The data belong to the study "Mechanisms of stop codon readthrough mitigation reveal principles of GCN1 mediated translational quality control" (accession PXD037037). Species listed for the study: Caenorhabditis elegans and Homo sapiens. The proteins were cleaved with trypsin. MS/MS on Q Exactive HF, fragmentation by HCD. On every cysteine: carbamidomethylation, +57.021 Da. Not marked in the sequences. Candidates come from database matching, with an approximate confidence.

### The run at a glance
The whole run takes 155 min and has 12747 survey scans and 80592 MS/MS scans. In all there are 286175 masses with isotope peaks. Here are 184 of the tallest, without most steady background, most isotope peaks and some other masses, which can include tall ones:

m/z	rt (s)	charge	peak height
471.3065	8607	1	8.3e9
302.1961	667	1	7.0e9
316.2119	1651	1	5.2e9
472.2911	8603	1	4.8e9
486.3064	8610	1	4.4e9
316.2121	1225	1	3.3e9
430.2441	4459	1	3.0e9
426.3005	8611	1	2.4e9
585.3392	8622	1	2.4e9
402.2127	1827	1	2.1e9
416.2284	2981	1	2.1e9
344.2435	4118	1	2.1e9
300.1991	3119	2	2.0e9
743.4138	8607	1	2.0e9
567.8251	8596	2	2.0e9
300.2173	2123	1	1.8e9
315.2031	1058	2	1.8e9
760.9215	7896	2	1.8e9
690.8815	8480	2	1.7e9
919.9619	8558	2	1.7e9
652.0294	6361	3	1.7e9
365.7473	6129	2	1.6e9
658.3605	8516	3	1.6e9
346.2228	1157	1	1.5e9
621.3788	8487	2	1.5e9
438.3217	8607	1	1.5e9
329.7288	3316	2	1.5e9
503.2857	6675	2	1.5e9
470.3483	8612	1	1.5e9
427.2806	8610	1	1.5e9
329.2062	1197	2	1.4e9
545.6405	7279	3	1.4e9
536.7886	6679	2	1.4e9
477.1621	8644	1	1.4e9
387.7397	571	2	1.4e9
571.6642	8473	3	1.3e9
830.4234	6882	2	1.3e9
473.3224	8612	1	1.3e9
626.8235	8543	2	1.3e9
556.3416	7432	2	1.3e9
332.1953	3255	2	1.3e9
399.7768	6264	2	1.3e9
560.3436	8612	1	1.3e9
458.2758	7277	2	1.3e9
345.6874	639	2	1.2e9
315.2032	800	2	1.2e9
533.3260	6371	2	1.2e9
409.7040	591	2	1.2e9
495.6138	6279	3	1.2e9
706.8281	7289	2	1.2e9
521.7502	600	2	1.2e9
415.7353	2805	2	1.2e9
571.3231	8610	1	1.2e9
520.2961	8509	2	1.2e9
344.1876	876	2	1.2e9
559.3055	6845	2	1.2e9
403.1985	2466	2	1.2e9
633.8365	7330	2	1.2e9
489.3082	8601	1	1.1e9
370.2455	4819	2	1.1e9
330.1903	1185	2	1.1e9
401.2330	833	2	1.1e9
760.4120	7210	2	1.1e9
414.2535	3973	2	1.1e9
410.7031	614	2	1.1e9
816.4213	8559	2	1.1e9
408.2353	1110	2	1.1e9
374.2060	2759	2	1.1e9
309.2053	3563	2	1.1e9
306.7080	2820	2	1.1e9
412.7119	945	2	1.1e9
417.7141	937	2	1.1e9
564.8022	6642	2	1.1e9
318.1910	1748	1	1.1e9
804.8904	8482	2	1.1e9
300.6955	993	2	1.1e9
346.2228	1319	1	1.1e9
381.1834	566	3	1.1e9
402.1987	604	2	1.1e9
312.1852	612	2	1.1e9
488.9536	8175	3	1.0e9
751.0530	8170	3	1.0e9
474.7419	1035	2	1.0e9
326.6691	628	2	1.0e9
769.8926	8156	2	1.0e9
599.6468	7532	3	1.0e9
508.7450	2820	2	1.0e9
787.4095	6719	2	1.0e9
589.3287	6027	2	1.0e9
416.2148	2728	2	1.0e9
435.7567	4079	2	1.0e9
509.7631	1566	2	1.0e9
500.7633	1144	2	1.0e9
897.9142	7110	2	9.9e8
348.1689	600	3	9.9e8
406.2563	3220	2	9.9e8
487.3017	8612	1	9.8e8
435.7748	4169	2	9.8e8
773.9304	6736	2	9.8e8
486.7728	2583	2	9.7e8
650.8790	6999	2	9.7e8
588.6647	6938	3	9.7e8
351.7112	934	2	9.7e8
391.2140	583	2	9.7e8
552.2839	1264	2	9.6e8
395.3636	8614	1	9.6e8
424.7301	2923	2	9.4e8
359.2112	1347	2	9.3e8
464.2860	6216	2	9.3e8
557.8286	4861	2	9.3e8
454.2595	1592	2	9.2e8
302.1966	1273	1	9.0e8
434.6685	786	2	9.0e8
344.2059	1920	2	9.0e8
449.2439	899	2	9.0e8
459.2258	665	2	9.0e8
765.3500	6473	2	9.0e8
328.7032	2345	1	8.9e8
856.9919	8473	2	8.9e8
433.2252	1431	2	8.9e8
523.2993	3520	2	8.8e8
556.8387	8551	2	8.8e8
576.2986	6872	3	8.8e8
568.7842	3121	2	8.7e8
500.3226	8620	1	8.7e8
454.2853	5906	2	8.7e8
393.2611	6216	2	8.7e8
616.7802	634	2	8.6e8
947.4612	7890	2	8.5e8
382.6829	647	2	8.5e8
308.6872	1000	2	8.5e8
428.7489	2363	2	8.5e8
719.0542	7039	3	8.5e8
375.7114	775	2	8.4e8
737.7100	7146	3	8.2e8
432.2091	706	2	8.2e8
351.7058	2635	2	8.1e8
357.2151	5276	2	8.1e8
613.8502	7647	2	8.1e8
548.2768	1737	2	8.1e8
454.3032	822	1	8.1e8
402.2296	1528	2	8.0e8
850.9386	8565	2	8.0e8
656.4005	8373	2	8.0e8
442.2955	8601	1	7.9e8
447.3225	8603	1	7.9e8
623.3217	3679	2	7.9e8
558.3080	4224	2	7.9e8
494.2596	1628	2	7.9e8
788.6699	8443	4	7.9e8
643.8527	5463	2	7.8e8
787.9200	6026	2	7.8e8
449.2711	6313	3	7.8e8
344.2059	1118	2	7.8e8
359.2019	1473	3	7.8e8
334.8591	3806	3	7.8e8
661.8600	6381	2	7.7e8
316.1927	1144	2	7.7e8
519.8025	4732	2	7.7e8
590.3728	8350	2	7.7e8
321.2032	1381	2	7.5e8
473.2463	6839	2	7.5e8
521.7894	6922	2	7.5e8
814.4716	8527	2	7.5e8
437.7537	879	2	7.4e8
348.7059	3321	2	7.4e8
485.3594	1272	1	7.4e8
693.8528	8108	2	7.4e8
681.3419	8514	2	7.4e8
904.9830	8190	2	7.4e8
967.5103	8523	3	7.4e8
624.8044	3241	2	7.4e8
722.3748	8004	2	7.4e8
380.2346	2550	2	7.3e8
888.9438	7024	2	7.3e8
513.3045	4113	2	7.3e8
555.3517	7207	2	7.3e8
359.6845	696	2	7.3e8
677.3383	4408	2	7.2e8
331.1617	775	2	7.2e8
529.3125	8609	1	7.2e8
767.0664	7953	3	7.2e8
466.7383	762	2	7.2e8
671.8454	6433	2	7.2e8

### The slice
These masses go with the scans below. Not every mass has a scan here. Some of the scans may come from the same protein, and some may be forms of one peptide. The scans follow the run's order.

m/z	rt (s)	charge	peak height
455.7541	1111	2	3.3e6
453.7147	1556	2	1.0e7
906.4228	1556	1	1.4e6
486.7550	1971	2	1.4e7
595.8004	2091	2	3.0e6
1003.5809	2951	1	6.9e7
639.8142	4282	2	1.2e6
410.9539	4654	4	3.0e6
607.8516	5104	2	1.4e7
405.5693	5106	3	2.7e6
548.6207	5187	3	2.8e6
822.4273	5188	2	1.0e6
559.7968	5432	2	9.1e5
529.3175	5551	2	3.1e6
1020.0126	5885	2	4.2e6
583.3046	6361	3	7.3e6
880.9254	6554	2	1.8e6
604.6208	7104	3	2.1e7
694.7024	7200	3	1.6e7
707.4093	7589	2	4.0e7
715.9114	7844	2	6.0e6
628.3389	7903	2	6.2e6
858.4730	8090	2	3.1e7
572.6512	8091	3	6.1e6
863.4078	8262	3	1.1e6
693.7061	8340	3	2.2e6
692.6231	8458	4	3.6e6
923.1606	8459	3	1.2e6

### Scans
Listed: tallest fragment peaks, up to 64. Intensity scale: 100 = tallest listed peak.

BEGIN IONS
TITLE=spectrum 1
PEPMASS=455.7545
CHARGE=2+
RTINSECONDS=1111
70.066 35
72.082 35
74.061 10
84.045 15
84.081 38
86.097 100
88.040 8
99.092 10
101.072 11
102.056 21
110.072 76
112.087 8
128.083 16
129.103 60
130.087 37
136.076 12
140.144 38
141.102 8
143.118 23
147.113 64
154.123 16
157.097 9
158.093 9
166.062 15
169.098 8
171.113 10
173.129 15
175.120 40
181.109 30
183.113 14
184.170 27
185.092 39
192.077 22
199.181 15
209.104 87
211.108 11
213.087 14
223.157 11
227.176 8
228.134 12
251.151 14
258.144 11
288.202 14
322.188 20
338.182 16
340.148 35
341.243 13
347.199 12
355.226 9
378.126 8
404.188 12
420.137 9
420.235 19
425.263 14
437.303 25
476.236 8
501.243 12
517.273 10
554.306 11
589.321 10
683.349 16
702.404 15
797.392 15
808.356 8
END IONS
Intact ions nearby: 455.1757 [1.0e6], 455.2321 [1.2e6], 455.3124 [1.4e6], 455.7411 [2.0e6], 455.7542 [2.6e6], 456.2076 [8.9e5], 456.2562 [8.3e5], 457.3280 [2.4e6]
Leading candidate: AHIIEAEK
Confidence in the match: 0.99
Not ruled out: none
Source protein: Leydig cell tumor 10 kDa protein homolog (CELE_K07F5.15, I7J4C6)
Matched peaks:
ion	m/z
E-H2O immonium	84.045
K-NH3 immonium	84.081
L/I immonium	86.097
E immonium	102.056
H immonium	110.072
y1-H2O	129.103
y1-NH3	130.087
y1	147.113
a2	181.109
b2	209.104
y2-H2O	258.144
b3	322.188
y7++	420.235
y4	476.236
y5	589.321
y6	702.404

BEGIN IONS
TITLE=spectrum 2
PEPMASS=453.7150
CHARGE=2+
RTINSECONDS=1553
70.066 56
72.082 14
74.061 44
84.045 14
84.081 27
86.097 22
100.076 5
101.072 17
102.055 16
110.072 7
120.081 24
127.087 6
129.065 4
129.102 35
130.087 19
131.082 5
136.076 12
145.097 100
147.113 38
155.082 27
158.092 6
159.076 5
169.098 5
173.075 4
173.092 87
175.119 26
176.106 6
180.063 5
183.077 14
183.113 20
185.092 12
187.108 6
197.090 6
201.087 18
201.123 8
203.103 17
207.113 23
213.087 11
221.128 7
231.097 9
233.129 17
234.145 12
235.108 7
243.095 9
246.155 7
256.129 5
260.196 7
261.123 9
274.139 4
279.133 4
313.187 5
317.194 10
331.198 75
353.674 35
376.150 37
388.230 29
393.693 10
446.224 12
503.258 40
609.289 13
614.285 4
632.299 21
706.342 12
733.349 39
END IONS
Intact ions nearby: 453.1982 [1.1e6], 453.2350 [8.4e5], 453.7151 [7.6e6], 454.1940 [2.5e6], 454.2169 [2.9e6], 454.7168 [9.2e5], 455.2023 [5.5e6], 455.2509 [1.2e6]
Leading candidate: EAPYDPSK
Confidence in the match: 0.99
Not ruled out: none
Source protein: Probable V-type proton ATPase subunit F (vha-9, Q23680)
Matched peaks:
ion	m/z
P immonium	70.066
E-H2O immonium	84.045
K-NH3 immonium	84.081
a1	102.055
y1-H2O	129.102
y1-NH3	130.087
Y immonium	136.076
y1	147.113
a2	173.092
b2-H2O	183.077
b2	201.087
y2	234.145
y3-H2O	313.187
y3	331.198
y6++	353.674
int. PYD	376.150
y4	446.224
y5	609.289
y6	706.342

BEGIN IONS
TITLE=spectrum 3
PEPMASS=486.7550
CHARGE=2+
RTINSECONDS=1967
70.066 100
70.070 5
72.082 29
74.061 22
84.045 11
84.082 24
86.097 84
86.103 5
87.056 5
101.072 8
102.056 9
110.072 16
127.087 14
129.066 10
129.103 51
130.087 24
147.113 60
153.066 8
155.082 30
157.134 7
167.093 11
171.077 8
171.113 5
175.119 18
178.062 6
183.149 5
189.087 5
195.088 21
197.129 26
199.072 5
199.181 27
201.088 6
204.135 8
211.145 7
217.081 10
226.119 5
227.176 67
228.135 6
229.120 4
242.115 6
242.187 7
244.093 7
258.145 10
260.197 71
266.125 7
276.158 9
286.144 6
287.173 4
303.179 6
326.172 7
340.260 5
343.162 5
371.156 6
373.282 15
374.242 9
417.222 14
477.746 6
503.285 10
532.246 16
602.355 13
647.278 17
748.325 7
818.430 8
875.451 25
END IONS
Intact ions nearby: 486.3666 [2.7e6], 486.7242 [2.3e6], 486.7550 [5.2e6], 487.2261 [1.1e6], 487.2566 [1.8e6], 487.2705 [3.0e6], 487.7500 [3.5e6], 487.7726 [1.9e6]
Leading candidate: PGSEVENLK
Confidence in the match: 0.99
Not ruled out: none
Source protein: protein-synthesizing GTPase (eif-2gamma, Q95XR0)
Matched peaks:
ion	m/z
P immonium	70.066
V immonium	72.082
E-H2O immonium	84.045
K-NH3 immonium	84.082
L/I immonium	86.097
N immonium	87.056
E immonium	102.056
a2	127.087
y1-H2O	129.103
y1-NH3	130.087
y1	147.113
b2	155.082
int. SE-CO	189.087
int. SE-H2O	199.072
int. SE	217.081
int. NL	228.135
int. EV	229.120
b3	242.115
y2-H2O	242.187
int. EN	244.093
y2	260.197
a4	343.162
b4	371.156
y3	374.242
parent-H2O++	477.746
y4	503.285
y5	602.355
y7	818.430
y8	875.451

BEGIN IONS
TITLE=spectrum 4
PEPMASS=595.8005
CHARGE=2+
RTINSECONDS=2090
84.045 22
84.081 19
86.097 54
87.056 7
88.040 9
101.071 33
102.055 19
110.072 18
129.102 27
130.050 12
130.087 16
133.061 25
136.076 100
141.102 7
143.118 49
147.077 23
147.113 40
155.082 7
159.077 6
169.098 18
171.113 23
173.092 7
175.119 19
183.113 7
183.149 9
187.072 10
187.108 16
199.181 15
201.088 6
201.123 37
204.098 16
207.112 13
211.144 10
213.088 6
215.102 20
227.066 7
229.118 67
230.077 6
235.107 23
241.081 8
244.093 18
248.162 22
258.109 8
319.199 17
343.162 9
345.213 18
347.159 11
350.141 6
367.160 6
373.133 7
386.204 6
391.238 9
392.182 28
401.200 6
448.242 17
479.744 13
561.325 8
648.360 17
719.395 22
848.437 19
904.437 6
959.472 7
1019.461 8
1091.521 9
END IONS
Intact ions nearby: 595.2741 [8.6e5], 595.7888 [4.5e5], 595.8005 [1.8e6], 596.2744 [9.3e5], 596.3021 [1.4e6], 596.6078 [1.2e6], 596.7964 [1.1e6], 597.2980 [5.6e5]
Leading candidate: VDQEASIEATK
Confidence in the match: 0.99
Not ruled out: none
Source protein: Nanos-type domain-containing protein (nos-3, A0A7R9XMZ3)
Matched peaks:
ion	m/z
E-H2O immonium	84.045
K-NH3 immonium	84.081
L/I immonium	86.097
D immonium	88.040
Q immonium	101.071
E immonium	102.055
y1-H2O	129.102
y1-NH3	130.087
y1	147.113
a2	187.108
b2	215.102
y2	248.162
y3	319.199
b3	343.162
int. DQE	373.133
y4	448.242
y9-H2O++	479.744
y5	561.325
y6	648.360
y7	719.395
y8	848.437
y9-NH3	959.472
y10	1091.521

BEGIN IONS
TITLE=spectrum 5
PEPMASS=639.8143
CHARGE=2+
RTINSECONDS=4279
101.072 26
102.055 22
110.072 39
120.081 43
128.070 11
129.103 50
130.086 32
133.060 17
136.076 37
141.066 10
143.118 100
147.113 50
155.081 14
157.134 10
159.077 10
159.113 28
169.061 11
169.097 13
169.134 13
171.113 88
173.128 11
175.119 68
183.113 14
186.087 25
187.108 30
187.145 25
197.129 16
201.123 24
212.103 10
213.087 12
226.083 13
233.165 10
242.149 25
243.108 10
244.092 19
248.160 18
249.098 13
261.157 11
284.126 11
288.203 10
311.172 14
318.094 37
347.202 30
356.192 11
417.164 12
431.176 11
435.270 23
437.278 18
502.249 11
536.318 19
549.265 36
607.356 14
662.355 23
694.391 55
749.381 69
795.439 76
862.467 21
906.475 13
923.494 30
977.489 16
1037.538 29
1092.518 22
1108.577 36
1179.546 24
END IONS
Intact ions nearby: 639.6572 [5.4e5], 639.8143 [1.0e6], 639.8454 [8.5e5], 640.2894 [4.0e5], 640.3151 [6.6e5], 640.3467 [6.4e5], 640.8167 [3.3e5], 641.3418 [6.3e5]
Leading candidate: VSDDLSISDATR
Confidence in the match: 0.99
Not ruled out: none
Source protein: NAD(P)-binding domain-containing protein (rml-5, Q95XM5)
Matched peaks:
ion	m/z
a2	159.113
b2-H2O	169.097
y1	175.119
b2	187.108
b3-H2O	284.126
int. SDD	318.094
y3	347.202
b4	417.164
int. SDDL	431.176
y5	549.265
y6	662.355
y7	749.381
y8	862.467
y9	977.489
y10	1092.518
y11	1179.546

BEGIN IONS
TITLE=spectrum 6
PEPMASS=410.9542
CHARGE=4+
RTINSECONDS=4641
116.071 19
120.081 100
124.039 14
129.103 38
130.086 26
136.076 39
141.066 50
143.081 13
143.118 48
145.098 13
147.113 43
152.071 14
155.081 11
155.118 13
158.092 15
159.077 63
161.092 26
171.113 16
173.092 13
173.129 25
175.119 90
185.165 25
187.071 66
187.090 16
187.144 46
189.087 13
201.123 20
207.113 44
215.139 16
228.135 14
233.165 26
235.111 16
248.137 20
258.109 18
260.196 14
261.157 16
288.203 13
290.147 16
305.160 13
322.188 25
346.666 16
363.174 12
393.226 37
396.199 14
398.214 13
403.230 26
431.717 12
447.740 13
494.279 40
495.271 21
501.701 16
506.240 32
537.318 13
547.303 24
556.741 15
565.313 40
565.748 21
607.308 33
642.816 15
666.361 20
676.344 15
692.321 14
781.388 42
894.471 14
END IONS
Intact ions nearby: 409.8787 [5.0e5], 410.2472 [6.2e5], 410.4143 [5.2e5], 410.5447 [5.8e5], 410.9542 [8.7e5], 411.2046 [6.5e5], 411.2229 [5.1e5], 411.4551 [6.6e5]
Leading candidate: SLFAADSSGLSDPFAR
Confidence in the match: 0.90
Not ruled out: none
Source protein: Otoferlin (OTOF, Q9HC10, Homo sapiens)
Matched peaks:
ion	m/z
F immonium	120.081
y1-NH3	158.092
a2	173.129
y1	175.119
b2	201.123
int. AAD	258.109
int. FAA	290.147
y6++	346.666
y3	393.226
int. LFAA	403.230
y8++	431.717
b7	692.321

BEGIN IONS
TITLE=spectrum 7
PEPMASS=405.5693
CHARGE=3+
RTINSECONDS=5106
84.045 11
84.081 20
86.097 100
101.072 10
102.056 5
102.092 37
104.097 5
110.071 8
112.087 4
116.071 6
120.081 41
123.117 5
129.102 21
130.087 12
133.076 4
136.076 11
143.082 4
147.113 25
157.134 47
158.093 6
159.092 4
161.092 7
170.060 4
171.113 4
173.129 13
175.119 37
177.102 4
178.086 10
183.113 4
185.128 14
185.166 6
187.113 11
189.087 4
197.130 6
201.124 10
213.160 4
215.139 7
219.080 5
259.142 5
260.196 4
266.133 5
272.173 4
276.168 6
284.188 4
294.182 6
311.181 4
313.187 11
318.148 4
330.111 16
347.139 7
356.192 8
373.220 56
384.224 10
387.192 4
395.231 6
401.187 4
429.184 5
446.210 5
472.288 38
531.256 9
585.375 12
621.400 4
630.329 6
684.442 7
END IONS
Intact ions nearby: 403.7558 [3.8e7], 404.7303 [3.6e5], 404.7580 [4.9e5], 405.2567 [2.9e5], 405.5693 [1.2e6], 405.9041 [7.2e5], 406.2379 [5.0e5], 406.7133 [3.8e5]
Leading candidate: AIQAM[Oxidation]VIVPTR
Confidence in the match: 0.99
Not ruled out: none
Source protein: ATP-dependent RNA helicase cgh-1 (cgh-1, Q95YF3)
Matched peaks:
ion	m/z
Q-NH3 immonium	84.045
L/I immonium	86.097
Q immonium	101.072
R-NH3 immonium	112.087
a2	157.134
y1-NH3	158.093
y1	175.119
b2	185.128
int. VI-CO	185.166
y3++	187.113
int. VP	197.130
int. VI	213.160
int. AM[Oxidation]	219.080
y2-NH3	259.142
y2	276.168
y5-H2O++	284.188
b3	313.187
int. AM[Oxidation]V	318.148
int. QAM[Oxidation]	347.139
y3-NH3	356.192
y3	373.220
b4	384.224
int. QAM[Oxidation]V	446.210
y4	472.288
b5	531.256
y5	585.375
b6	630.329
y6	684.442

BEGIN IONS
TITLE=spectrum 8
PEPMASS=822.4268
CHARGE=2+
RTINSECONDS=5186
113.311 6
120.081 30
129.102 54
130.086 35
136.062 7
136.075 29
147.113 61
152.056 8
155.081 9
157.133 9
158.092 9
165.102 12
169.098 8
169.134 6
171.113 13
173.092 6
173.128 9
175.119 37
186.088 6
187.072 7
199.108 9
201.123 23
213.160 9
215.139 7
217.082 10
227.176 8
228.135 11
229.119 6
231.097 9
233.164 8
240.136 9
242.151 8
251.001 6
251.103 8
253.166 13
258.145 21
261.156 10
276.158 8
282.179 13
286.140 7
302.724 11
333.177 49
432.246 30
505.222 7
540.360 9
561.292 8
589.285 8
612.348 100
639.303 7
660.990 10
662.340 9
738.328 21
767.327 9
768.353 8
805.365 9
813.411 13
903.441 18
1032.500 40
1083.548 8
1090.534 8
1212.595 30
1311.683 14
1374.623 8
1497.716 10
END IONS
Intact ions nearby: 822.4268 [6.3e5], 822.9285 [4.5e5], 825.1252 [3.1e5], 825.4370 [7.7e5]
Leading candidate: IRLNDPICTEVGEK
Confidence in the match: 0.99
Not ruled out: none
Source protein: protein-synthesizing GTPase (eif-2gamma, Q95XR0)
Matched peaks:
ion	m/z
y1-H2O	129.102
y1-NH3	130.086
y1	147.113
int. GE	187.072
int. EV-CO	201.123
int. LN	228.135
int. EV	229.119
int. TE	231.097
b2-NH3	253.166
y2-H2O	258.145
y2	276.158
int. EVG	286.140
y3	333.177
y4	432.246
y5	561.292
b5	612.348
y6	662.340
parent-H2O++	813.411
y9	1032.500
b9	1083.548
b10	1212.595
b11	1311.683
b13	1497.716

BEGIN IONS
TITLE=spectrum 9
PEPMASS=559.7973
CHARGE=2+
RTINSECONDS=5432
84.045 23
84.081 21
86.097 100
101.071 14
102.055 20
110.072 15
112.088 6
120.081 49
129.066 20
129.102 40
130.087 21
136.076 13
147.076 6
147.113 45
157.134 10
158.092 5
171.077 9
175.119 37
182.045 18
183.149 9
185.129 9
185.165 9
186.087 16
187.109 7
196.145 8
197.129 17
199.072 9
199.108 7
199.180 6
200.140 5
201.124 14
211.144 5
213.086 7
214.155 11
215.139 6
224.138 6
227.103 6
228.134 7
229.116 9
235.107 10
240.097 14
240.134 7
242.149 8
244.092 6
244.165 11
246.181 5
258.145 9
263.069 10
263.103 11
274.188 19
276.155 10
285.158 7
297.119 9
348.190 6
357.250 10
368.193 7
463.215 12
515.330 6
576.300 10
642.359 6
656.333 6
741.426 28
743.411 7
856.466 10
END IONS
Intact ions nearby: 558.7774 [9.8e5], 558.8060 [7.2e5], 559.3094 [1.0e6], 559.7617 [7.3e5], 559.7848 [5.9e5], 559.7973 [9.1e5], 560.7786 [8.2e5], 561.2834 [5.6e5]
Leading candidate: FDLTNGNPIK
Confidence in the match: 0.98
Not ruled out: none
Source protein: Protein patched homolog 3 (ptc-3, H2L0G5)
Matched peaks:
ion	m/z
K-NH3 immonium	84.081
L/I immonium	86.097
F immonium	120.081
y1-H2O	129.102
y1-NH3	130.087
y1	147.113
a2	235.107
b2	263.103
a3	348.190
y3	357.250
y6	642.359
y7	743.411

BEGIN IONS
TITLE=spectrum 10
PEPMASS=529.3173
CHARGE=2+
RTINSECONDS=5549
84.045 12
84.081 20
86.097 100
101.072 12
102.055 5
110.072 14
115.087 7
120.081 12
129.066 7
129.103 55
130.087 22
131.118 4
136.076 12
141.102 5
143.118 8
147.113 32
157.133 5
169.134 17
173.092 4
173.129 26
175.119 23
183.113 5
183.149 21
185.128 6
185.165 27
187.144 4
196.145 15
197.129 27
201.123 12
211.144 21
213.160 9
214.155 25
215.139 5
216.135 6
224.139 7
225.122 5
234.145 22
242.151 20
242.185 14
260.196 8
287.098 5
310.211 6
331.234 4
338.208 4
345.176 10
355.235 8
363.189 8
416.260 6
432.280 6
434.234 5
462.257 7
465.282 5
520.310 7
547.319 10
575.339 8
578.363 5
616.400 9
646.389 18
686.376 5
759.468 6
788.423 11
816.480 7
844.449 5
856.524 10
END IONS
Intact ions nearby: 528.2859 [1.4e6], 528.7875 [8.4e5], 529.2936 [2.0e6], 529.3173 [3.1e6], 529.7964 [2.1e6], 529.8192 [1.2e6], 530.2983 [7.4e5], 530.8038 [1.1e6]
Leading candidate: QILQLVESK
Confidence in the match: 0.99
Not ruled out: none
Source protein: Nanos-type domain-containing protein (nos-3, A0A7R9XMZ3)
Matched peaks:
ion	m/z
E-H2O immonium	84.045
K-NH3 immonium	84.081
L/I immonium	86.097
a1	101.072
E immonium	102.055
y1-H2O	129.103
y1-NH3	130.087
y1	147.113
a2	214.155
y2-H2O	216.135
b2-H2O	224.139
b2-NH3	225.122
y2	234.145
b2	242.151
b3-NH3	338.208
y3-H2O	345.176
b3	355.235
y3	363.189
y4	462.257
parent-H2O++	520.310
y5	575.339
b5-H2O	578.363
y6-NH3	686.376
y7	816.480

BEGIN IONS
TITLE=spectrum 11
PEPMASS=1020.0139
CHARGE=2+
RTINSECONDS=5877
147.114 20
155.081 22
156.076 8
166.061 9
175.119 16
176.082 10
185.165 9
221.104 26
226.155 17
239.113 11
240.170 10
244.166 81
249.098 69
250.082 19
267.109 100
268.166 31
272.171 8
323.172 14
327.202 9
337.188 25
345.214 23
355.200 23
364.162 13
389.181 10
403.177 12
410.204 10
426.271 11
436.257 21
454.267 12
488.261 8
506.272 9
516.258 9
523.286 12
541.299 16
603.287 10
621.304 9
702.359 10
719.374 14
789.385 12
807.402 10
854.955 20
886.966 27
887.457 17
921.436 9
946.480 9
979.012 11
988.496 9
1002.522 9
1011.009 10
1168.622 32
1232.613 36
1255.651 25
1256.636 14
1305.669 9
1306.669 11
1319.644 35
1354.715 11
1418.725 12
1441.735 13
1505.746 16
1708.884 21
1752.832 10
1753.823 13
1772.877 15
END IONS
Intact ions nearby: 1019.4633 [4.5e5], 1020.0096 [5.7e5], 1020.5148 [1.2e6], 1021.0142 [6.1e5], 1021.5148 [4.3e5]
Leading candidate: EHPGLSVSPTLSDNM[Oxidation]LTPK
Confidence in the match: 0.99
Not ruled out: none
Source protein: Complex I-B14.7 (nduf-11, Q17512)
Matched peaks:
ion	m/z
y1	147.114
int. PG	155.081
y2-H2O	226.155
a2	239.113
y2	244.166
b2-H2O	249.098
b2	267.109
int. PGL	268.166
y3-H2O	327.202
y3	345.214
int. PGLS	355.200
b3	364.162
b4-H2O	403.177
int. PGLSV	454.267
b5-H2O	516.258
int. PGLSVS	541.299
b6-H2O	603.287
b6	621.304
b7-H2O	702.359
y6	719.374
b8-H2O	789.385
b8	807.402
y17-CH4SO++	854.955
y17++	886.966
y8	921.436
y18-H2O++	946.480
parent-H2O++	1011.009
y11-CH4SO	1168.622
y11	1232.613
y12-CH4SO	1255.651
y12	1319.644
y13-CH4SO	1354.715
y13	1418.725
y14	1505.746

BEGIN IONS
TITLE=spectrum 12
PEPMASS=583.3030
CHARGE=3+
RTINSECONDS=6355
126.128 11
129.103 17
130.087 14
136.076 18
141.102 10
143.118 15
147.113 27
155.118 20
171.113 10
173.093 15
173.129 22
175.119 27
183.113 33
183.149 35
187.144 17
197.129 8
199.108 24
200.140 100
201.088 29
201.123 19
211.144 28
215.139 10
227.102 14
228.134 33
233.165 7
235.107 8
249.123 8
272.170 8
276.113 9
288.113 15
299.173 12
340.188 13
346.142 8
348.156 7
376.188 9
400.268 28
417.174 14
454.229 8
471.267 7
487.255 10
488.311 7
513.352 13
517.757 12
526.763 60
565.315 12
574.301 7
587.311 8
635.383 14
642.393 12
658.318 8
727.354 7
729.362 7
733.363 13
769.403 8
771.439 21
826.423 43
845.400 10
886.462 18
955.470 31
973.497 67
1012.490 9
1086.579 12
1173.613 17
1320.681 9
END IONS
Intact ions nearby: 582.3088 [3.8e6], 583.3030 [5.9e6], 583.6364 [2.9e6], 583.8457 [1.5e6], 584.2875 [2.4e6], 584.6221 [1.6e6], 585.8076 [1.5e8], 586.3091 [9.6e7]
Leading candidate: NLAEFSISDEELPRK
Confidence in the match: 0.99
Not ruled out: none
Source protein: Xylosyltransferase sqv-6 (sqv-6, Q965Q8)
Matched peaks:
ion	m/z
y1-H2O	129.103
y1-NH3	130.087
y1	147.113
a2	200.140
b2	228.134
b3	299.173
int. ELP	340.188
int. AEF	348.156
y3	400.268
y8++	487.255
y4	513.352
y10++	587.311
y5	642.393
y6	771.439
b8-NH3	845.400
y7	886.462
y8	973.497
y9	1086.579
y10	1173.613
y11	1320.681

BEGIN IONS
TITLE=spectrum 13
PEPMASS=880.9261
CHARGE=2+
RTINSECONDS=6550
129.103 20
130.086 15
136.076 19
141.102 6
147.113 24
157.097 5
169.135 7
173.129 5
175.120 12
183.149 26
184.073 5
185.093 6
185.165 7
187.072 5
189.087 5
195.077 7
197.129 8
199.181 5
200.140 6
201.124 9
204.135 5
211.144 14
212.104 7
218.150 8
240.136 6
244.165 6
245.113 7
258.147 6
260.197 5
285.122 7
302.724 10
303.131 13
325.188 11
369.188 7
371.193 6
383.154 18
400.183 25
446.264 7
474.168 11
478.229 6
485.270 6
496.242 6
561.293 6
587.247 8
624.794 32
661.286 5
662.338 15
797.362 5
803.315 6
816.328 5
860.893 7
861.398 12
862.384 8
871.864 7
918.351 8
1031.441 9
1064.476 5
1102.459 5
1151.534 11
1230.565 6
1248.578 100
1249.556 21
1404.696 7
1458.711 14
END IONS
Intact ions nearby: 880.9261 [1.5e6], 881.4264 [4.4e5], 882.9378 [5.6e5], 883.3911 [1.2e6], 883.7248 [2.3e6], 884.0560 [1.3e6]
Leading candidate: TSNPLPSCEITDDLAK
Confidence in the match: 0.99
Not ruled out: none
Source protein: Xylosyltransferase sqv-6 (sqv-6, Q965Q8)
Matched peaks:
ion	m/z
y1-H2O	129.103
y1-NH3	130.086
y1	147.113
int. PS-CO	157.097
int. PL-CO	183.149
int. PS	185.093
b2	189.087
y2-H2O	200.140
y2-NH3	201.124
int. PL	211.144
int. NP	212.104
y2	218.150
b3-H2O	285.122
b3	303.131
int. NPL	325.188
b4-NH3	383.154
b4	400.183
y4	446.264
int. PSCE	474.168
b5-NH3	496.242
y5	561.293
int. PSCEI	587.247
y11++	624.794
y6	662.338
y10	1151.534
y11-H2O	1230.565
y11	1248.578
y13	1458.711

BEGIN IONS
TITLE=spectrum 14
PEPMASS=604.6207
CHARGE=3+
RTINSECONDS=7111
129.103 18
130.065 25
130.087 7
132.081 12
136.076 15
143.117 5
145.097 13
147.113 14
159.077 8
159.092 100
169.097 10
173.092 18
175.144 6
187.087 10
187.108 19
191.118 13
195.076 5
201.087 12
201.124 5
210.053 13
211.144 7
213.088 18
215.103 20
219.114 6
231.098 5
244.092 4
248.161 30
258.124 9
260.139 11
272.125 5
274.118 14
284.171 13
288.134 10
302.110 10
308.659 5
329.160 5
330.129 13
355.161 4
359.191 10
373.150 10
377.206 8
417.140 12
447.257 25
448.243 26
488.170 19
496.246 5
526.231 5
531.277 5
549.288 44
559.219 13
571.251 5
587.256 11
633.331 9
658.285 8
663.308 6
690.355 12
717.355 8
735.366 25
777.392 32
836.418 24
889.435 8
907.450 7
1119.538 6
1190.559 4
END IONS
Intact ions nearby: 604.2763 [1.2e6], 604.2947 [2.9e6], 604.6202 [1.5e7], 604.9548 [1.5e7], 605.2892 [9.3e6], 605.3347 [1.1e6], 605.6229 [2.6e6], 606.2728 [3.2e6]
Leading candidate: no confident match

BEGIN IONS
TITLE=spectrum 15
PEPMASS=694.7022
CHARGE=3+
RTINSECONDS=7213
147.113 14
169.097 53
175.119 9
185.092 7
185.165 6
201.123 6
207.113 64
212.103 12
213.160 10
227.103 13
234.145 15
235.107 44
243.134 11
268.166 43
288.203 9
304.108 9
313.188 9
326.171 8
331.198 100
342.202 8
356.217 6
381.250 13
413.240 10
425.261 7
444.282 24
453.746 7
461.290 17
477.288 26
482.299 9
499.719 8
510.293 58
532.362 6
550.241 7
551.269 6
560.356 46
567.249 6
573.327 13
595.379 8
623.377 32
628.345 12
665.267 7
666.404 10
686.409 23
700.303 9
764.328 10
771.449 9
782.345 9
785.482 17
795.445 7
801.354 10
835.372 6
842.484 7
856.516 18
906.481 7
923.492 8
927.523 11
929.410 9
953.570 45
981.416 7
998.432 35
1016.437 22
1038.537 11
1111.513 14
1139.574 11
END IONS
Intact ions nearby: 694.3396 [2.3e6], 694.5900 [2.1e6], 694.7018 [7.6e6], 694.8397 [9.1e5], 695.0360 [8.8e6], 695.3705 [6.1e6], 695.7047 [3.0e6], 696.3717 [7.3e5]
Leading candidate: YAVDNHTQSIPAVLEIPSK
Confidence in the match: 0.99
Not ruled out: none
Source protein: Probable V-type proton ATPase subunit F (vha-9, Q23680)
Matched peaks:
ion	m/z
y1	147.113
int. PA	169.097
int. PS	185.092
int. VL-CO	185.165
int. SI	201.123
a2	207.113
int. VL	213.160
y2	234.145
b2	235.107
int. LE	243.134
int. PAV	268.166
y3-H2O	313.188
y3	331.198
int. VLE	342.202
int. LEI	356.217
int. IPAV	381.250
int. AVLE	413.240
y4	444.282
y9++	477.288
b9-H2O++	499.719
int. PAVLE	510.293
y5	573.327
int. PAVLEI	623.377
y6	686.409
b6	700.303
y7	785.482
b7	801.354
y8	856.516
b8	929.410
y9	953.570
b9-H2O	998.432
b9	1016.437
b10-H2O	1111.513

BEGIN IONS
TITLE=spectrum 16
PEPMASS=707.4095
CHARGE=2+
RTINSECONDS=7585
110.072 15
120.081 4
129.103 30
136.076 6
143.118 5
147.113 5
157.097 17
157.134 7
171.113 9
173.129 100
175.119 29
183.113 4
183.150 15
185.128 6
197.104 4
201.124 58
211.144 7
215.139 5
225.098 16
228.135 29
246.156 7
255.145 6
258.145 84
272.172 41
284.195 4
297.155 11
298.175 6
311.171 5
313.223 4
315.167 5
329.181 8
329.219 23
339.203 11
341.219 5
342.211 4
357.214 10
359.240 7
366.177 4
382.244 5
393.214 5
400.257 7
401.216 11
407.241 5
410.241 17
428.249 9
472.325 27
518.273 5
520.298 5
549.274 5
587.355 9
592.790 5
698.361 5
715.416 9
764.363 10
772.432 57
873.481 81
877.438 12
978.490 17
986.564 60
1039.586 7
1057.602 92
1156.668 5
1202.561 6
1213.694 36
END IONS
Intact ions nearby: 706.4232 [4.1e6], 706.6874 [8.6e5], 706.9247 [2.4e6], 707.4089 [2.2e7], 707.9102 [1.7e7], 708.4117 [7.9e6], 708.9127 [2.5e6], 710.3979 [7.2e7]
Leading candidate: SIGVALTGQDILAR
Confidence in the match: 0.99
Not ruled out: none
Source protein: ATP-dependent RNA helicase cgh-1 (cgh-1, Q95YF3)
Matched peaks:
ion	m/z
int. GV-CO	129.103
int. IG-CO	143.118
int. GV	157.097
int. AL-CO	157.134
int. IG	171.113
a2	173.129
y1	175.119
b2-H2O	183.113
int. AL	185.128
b2	201.124
int. LT	215.139
int. GVA	228.135
y2	246.156
b3	258.145
int. VAL	284.195
a4	329.219
b4-H2O	339.203
int. IGVA	341.219
y3-NH3	342.211
b4	357.214
y3	359.240
a5	400.257
b5-H2O	410.241
b5	428.249
y4	472.325
y10-H2O++	520.298
y5	587.355
y6	715.416
y7	772.432
y8	873.481
y9	986.564
y10-H2O	1039.586
y10	1057.602
y11	1156.668
y12	1213.694

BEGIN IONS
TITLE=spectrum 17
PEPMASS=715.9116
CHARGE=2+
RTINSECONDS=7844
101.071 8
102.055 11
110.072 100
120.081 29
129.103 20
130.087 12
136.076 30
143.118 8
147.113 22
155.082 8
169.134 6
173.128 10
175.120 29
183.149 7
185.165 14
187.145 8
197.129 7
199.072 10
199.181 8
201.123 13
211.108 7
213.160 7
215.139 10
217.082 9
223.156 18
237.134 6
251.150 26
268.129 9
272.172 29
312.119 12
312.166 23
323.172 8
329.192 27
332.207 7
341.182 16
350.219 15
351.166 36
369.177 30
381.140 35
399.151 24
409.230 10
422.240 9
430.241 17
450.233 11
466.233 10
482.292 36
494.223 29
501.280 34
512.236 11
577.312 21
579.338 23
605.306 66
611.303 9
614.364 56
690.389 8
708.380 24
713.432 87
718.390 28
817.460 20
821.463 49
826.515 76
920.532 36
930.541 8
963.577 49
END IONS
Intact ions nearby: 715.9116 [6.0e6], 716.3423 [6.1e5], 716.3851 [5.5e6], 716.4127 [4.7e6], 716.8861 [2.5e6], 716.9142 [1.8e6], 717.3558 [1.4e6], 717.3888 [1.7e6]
Leading candidate: LN[Ammonia-loss]GTVHLVIATPGR
Confidence in the match: 0.75
Not ruled out: none
Source protein: ATP-dependent RNA helicase cgh-1 (cgh-1, Q95YF3), if the peptide is right
Matched peaks:
ion	m/z
H immonium	110.072
int. PG	155.082
int. TV-CO	173.128
y1	175.120
int. LV-CO	185.165
int. TV	201.123
b2	211.108
int. LV	213.160
int. HL-CO	223.156
int. VH	237.134
int. HL	251.150
b3	268.129
y3-NH3	312.166
y3	329.192
a4	341.182
int. VHL	350.219
b4-H2O	351.166
b4	369.177
b8++	409.230
y4	430.241
b5-H2O	450.233
y9++	482.292
y5	501.280
a6	577.312
b6	605.306
y6	614.364
y7	713.432
b7	718.390
b8	817.460
y8	826.515
b9	930.541
y9	963.577

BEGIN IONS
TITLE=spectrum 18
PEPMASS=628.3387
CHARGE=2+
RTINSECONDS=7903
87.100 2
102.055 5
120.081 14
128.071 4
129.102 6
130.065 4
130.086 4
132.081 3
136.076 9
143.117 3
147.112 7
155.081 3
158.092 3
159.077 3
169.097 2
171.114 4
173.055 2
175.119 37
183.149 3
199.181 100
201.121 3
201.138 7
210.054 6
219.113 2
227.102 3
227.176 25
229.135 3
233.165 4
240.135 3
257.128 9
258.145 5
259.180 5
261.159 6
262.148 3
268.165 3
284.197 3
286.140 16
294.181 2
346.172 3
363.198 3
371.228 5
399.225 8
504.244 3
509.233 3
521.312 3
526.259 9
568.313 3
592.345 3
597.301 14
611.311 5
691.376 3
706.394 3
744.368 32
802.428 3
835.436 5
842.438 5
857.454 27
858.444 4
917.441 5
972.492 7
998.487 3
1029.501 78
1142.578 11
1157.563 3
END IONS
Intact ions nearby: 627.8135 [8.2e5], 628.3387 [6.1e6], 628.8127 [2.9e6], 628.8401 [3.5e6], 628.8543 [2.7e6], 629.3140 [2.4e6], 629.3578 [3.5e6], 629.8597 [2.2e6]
Leading candidate: IIGDIFAYTSR
Confidence in the match: 0.99
Not ruled out: none
Source protein: Probable methylmalonyl-CoA mutase, mitochondrial (mmcm-1, Q23381)
Matched peaks:
ion	m/z
F immonium	120.081
Y immonium	136.076
int. IG-CO	143.117
y1-NH3	158.092
int. IG	171.114
int. GD	173.055
y1	175.119
a2	199.181
int. FA	219.113
b2	227.176
int. IF-CO	233.165
int. IF	261.159
y2	262.148
b3	284.197
int. IGD	286.140
y3-NH3	346.172
y3	363.198
a4	371.228
b4	399.225
y4-NH3	509.233
y4	526.259
y5	597.301
y6	744.368
y7	857.454
y8	972.492
y9	1029.501
y10	1142.578

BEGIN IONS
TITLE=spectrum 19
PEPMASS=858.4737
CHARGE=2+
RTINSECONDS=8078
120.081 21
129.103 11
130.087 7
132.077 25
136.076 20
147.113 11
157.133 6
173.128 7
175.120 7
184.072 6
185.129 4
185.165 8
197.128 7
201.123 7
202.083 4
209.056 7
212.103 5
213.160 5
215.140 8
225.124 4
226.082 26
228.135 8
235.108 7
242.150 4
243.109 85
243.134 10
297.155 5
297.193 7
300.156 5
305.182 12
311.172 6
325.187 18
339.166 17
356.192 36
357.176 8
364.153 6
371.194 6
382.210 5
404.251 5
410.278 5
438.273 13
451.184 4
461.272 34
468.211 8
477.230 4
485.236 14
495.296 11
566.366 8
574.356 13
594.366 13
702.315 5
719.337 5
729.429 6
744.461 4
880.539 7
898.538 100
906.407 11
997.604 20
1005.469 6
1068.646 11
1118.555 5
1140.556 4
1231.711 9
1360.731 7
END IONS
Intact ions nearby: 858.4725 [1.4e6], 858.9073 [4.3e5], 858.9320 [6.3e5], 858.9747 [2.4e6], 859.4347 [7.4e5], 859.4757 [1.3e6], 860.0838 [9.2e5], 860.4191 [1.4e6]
Leading candidate: NQLEYAVPGGLIGVGTK
Confidence in the match: 0.99
Not ruled out: none
Source protein: protein-synthesizing GTPase (eif-2gamma, Q95XR0)
Matched peaks:
ion	m/z
y1-H2O	129.103
y1-NH3	130.087
Y immonium	136.076
y1	147.113
int. VP	197.128
int. PGG	212.103
int. LE-CO	215.140
int. LE-H2O	225.124
b2-NH3	226.082
int. GGL	228.135
int. YA	235.108
int. QL	242.150
b2	243.109
int. LE	243.134
y3	305.182
int. VPGG	311.172
int. AVPG	325.187
b3-NH3	339.166
b3	356.192
int. EYA	364.153
int. QLE	371.194
y4	404.251
int. PGGLI	438.273
y5	461.272
b4-NH3	468.211
b4	485.236
int. PGGLIG	495.296
y6	574.356
b6-NH3	702.315
b6	719.337
y8	744.461
y10	898.538
y11	997.604
y12	1068.646
y13	1231.711

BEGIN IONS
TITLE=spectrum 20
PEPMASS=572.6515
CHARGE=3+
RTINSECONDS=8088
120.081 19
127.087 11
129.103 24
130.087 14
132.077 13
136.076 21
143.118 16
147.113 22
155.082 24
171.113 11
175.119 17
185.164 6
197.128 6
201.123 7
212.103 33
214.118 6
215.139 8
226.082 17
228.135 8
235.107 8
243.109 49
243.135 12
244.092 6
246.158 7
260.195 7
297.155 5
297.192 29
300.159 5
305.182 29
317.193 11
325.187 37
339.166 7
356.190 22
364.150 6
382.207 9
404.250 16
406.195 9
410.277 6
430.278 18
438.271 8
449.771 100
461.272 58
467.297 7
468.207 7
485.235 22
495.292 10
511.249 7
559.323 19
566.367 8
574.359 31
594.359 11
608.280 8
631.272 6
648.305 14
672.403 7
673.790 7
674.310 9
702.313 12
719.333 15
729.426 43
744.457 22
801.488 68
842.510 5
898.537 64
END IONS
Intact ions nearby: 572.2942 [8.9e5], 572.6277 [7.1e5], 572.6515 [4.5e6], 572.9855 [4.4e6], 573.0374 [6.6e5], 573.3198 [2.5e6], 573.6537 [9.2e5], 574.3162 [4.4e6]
Same neutral mass as scan 19, in a different charge state and at about the same time. Recurring here: that scan's b6, y1, y3, y4, y5, y6, y8 and y10.
Leading candidate: NQLEYAVPGGLIGVGTK
Confidence in the match: 0.99
Not ruled out: none
Source protein: protein-synthesizing GTPase (eif-2gamma, Q95XR0)
Matched peaks:
ion	m/z
int. PG-CO	127.087
y1-H2O	129.103
y1-NH3	130.087
Y immonium	136.076
int. AV-CO	143.118
y1	147.113
int. PG	155.082
int. AV	171.113
int. VP	197.128
int. PGG	212.103
int. GVG	214.118
int. LE-CO	215.139
b2-NH3	226.082
int. GGL	228.135
int. YA	235.107
b2	243.109
int. LE	243.135
y3	305.182
int. AVPG	325.187
b3-NH3	339.166
b3	356.190
int. EYA	364.150
y4	404.250
int. LEY	406.195
int. PGGLI	438.271
y10++	449.771
y5	461.272
b4-NH3	468.207
b4	485.235
int. PGGLIG	495.292
y6	574.359
b5-NH3	631.272
b5	648.305
b6-NH3	702.313
b6	719.333
y8	744.457
y9	801.488
y10	898.537

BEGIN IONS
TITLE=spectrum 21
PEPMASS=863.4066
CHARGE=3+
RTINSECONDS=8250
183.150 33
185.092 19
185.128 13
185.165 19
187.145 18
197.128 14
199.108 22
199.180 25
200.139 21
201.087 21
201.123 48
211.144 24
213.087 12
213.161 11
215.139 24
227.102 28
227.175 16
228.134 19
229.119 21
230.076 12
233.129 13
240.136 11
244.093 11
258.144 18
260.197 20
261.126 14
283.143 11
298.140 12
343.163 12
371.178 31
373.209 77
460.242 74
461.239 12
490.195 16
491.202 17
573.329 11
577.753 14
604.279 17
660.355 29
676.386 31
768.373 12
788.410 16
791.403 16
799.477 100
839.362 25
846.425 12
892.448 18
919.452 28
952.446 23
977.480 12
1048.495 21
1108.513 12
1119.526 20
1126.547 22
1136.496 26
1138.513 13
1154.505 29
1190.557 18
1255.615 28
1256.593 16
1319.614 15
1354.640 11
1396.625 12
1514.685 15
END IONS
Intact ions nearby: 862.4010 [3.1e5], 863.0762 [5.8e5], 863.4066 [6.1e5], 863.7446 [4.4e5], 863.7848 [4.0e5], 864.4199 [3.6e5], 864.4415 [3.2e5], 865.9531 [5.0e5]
Leading candidate: KFDSM[Oxidation]VDIDSIEAAEMQSISPEK picked at isotope +2
Confidence in the match: 0.99
Not ruled out: none
Source protein: Xylosyltransferase sqv-6 (sqv-6, Q965Q8)
Matched peaks:
ion	m/z
y2-H2O	258.144
y3	373.209
y4	460.242
y5	573.329
b10++	577.753
y6	660.355
y7	788.410
b7	839.362
y8	919.452
b8	952.446
y9	1048.495
y10	1119.526
b10-H2O	1136.496
b10	1154.505
y11	1190.557
y12	1319.614
b12	1396.625

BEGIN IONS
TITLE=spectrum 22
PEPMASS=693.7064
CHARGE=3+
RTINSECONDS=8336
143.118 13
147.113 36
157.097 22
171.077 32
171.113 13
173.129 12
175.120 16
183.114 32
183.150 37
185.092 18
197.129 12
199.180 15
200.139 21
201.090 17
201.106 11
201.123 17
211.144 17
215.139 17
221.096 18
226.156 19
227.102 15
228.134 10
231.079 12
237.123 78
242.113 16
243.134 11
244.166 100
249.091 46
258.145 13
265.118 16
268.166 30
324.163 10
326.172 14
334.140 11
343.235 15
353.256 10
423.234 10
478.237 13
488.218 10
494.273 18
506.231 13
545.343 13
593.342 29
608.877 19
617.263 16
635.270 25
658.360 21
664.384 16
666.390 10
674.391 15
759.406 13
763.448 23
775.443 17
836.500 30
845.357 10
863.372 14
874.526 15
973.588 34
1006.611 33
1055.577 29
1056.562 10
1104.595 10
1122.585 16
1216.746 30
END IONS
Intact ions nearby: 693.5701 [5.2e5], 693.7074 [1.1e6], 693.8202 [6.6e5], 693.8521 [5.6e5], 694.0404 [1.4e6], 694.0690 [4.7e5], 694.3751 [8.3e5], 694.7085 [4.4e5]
Leading candidate: M[Oxidation]TTGVEPMPLGIGLSHVVPK
Confidence in the match: 0.99
Not ruled out: none
Source protein: Small ribosomal subunit protein uS5m (mrps-5, Q93425)
Matched peaks:
ion	m/z
y1	147.113
b2-CH4SO	185.092
a2	221.096
y2-H2O	226.156
int. GIG	228.134
b2-H2O	231.079
y2	244.166
b2	249.091
int. TGV	258.145
int. PLG	268.166
int. VEP	326.172
y3	343.235
int. SHVV	423.234
a5	478.237
b5-H2O	488.218
b5	506.231
y12++	608.877
b6-H2O	617.263
b6	635.270
y6	666.390
y13++	674.391
y8	836.500
b8-H2O	845.357
b8	863.372
y10	1006.611
y12	1216.746

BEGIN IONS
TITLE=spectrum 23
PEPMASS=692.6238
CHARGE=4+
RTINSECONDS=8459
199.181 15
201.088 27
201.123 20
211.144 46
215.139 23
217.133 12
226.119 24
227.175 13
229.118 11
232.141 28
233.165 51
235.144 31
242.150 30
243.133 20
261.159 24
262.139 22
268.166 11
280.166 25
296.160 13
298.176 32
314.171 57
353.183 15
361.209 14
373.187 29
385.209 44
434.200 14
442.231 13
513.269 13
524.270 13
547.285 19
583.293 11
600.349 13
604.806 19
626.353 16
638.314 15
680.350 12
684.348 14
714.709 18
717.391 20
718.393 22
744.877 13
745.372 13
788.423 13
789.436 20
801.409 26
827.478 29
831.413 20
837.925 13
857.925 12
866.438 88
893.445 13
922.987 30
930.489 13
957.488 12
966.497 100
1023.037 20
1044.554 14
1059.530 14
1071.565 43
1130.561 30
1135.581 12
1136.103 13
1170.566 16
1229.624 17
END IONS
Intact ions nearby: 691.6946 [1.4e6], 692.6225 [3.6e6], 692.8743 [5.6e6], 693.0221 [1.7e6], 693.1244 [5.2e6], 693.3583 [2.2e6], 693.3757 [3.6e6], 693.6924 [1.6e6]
Leading candidate: ALEAIGAPISIGSVELSDRLHNYVDK
Confidence in the match: 0.99
Not ruled out: none
Source protein: Cytochrome Oxidase Assembly subunits (coa-1, D6RYE0)
Matched peaks:
ion	m/z
int. GAP	226.119
int. AIG	242.150
y2	262.139
int. PIS-H2O	280.166
b3-H2O	296.160
int. PIS	298.176
b3	314.171
y3	361.209
b4	385.209
y4	524.270
b7	626.353
y5	638.314
y11++	680.350
y19+++	714.709
y12++	744.877
y12++ iso1	745.372
y14++	837.925
y15-NH3++	857.925
y15++	866.438
y16++	922.987
y17-H2O++	957.488
y17++	966.497
y18++	1023.037
y8	1044.554
y19++	1071.565
y21++	1135.581

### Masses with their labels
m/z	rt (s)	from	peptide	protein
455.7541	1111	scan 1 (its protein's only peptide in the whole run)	AHIIEAEK	Leydig cell tumor 10 kDa protein homolog (I7J4C6) (rests on one peptide)
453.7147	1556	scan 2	EAPYDPSK	vha-9
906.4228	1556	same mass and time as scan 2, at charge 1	EAPYDPSK	vha-9
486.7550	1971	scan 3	PGSEVENLK	eif-2gamma
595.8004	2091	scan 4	VDQEASIEATK	nos-3
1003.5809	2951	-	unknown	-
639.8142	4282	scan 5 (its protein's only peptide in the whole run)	VSDDLSISDATR	rml-5 (rests on one peptide)
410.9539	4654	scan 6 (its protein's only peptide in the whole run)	SLFAADSSGLSDPFAR	OTOF (rests on one peptide)
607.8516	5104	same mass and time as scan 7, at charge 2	AIQAM[Oxidation]VIVPTR	cgh-1
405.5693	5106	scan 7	AIQAM[Oxidation]VIVPTR	cgh-1
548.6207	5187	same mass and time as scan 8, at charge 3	IRLNDPICTEVGEK	eif-2gamma
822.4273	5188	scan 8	IRLNDPICTEVGEK	eif-2gamma
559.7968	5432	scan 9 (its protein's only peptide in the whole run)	FDLTNGNPIK	ptc-3 (rests on one peptide)
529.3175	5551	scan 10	QILQLVESK	nos-3
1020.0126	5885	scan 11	EHPGLSVSPTLSDNM[Oxidation]LTPK	nduf-11
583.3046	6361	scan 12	NLAEFSISDEELPRK	sqv-6
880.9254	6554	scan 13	TSNPLPSCEITDDLAK	sqv-6
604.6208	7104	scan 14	unknown	-
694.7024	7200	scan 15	YAVDNHTQSIPAVLEIPSK	vha-9
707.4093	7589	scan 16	SIGVALTGQDILAR	cgh-1
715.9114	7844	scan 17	LN[Ammonia-loss]GTVHLVIATPGR (uncertain)	cgh-1, if the peptide is right
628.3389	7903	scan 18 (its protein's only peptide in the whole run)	IIGDIFAYTSR	mmcm-1 (rests on one peptide)
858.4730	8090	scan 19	NQLEYAVPGGLIGVGTK	eif-2gamma
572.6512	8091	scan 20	NQLEYAVPGGLIGVGTK	eif-2gamma
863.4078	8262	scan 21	KFDSM[Oxidation]VDIDSIEAAEMQSISPEK picked at isotope +2	sqv-6
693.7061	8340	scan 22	M[Oxidation]TTGVEPMPLGIGLSHVVPK	mrps-5
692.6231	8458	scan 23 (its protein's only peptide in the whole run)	ALEAIGAPISIGSVELSDRLHNYVDK	coa-1 (rests on one peptide)
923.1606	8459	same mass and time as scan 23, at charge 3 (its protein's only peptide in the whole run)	ALEAIGAPISIGSVELSDRLHNYVDK	coa-1 (rests on one peptide)

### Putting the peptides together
- Scans 2 and 15: 2 peptides of Probable V-type proton ATPase subunit F (vha-9, Q23680). These scans cover residues 78-104 of its 121 residues.
- Scans 3, 8, 19 and 20: 3 peptides of protein-synthesizing GTPase (eif-2gamma, Q95XR0). These scans cover residues 266-274, 325-341 and 426-439 of its 469 residues.
- Scans 4 and 10: 2 peptides of Nanos-type domain-containing protein (nos-3, A0A7R9XMZ3). These scans cover residues 642-650 and 681-691 of its 888 residues.
- Scans 7 and 16: 2 peptides of ATP-dependent RNA helicase cgh-1 (cgh-1, Q95YF3). These scans cover residues 73-86 and 111-121 of its 430 residues. Scan 17 may belong here too.
- Scans 12, 13 and 21: 3 peptides of Xylosyltransferase sqv-6 (sqv-6, Q965Q8). These scans cover residues 50-65, 405-419 and 506-528 of its 806 residues.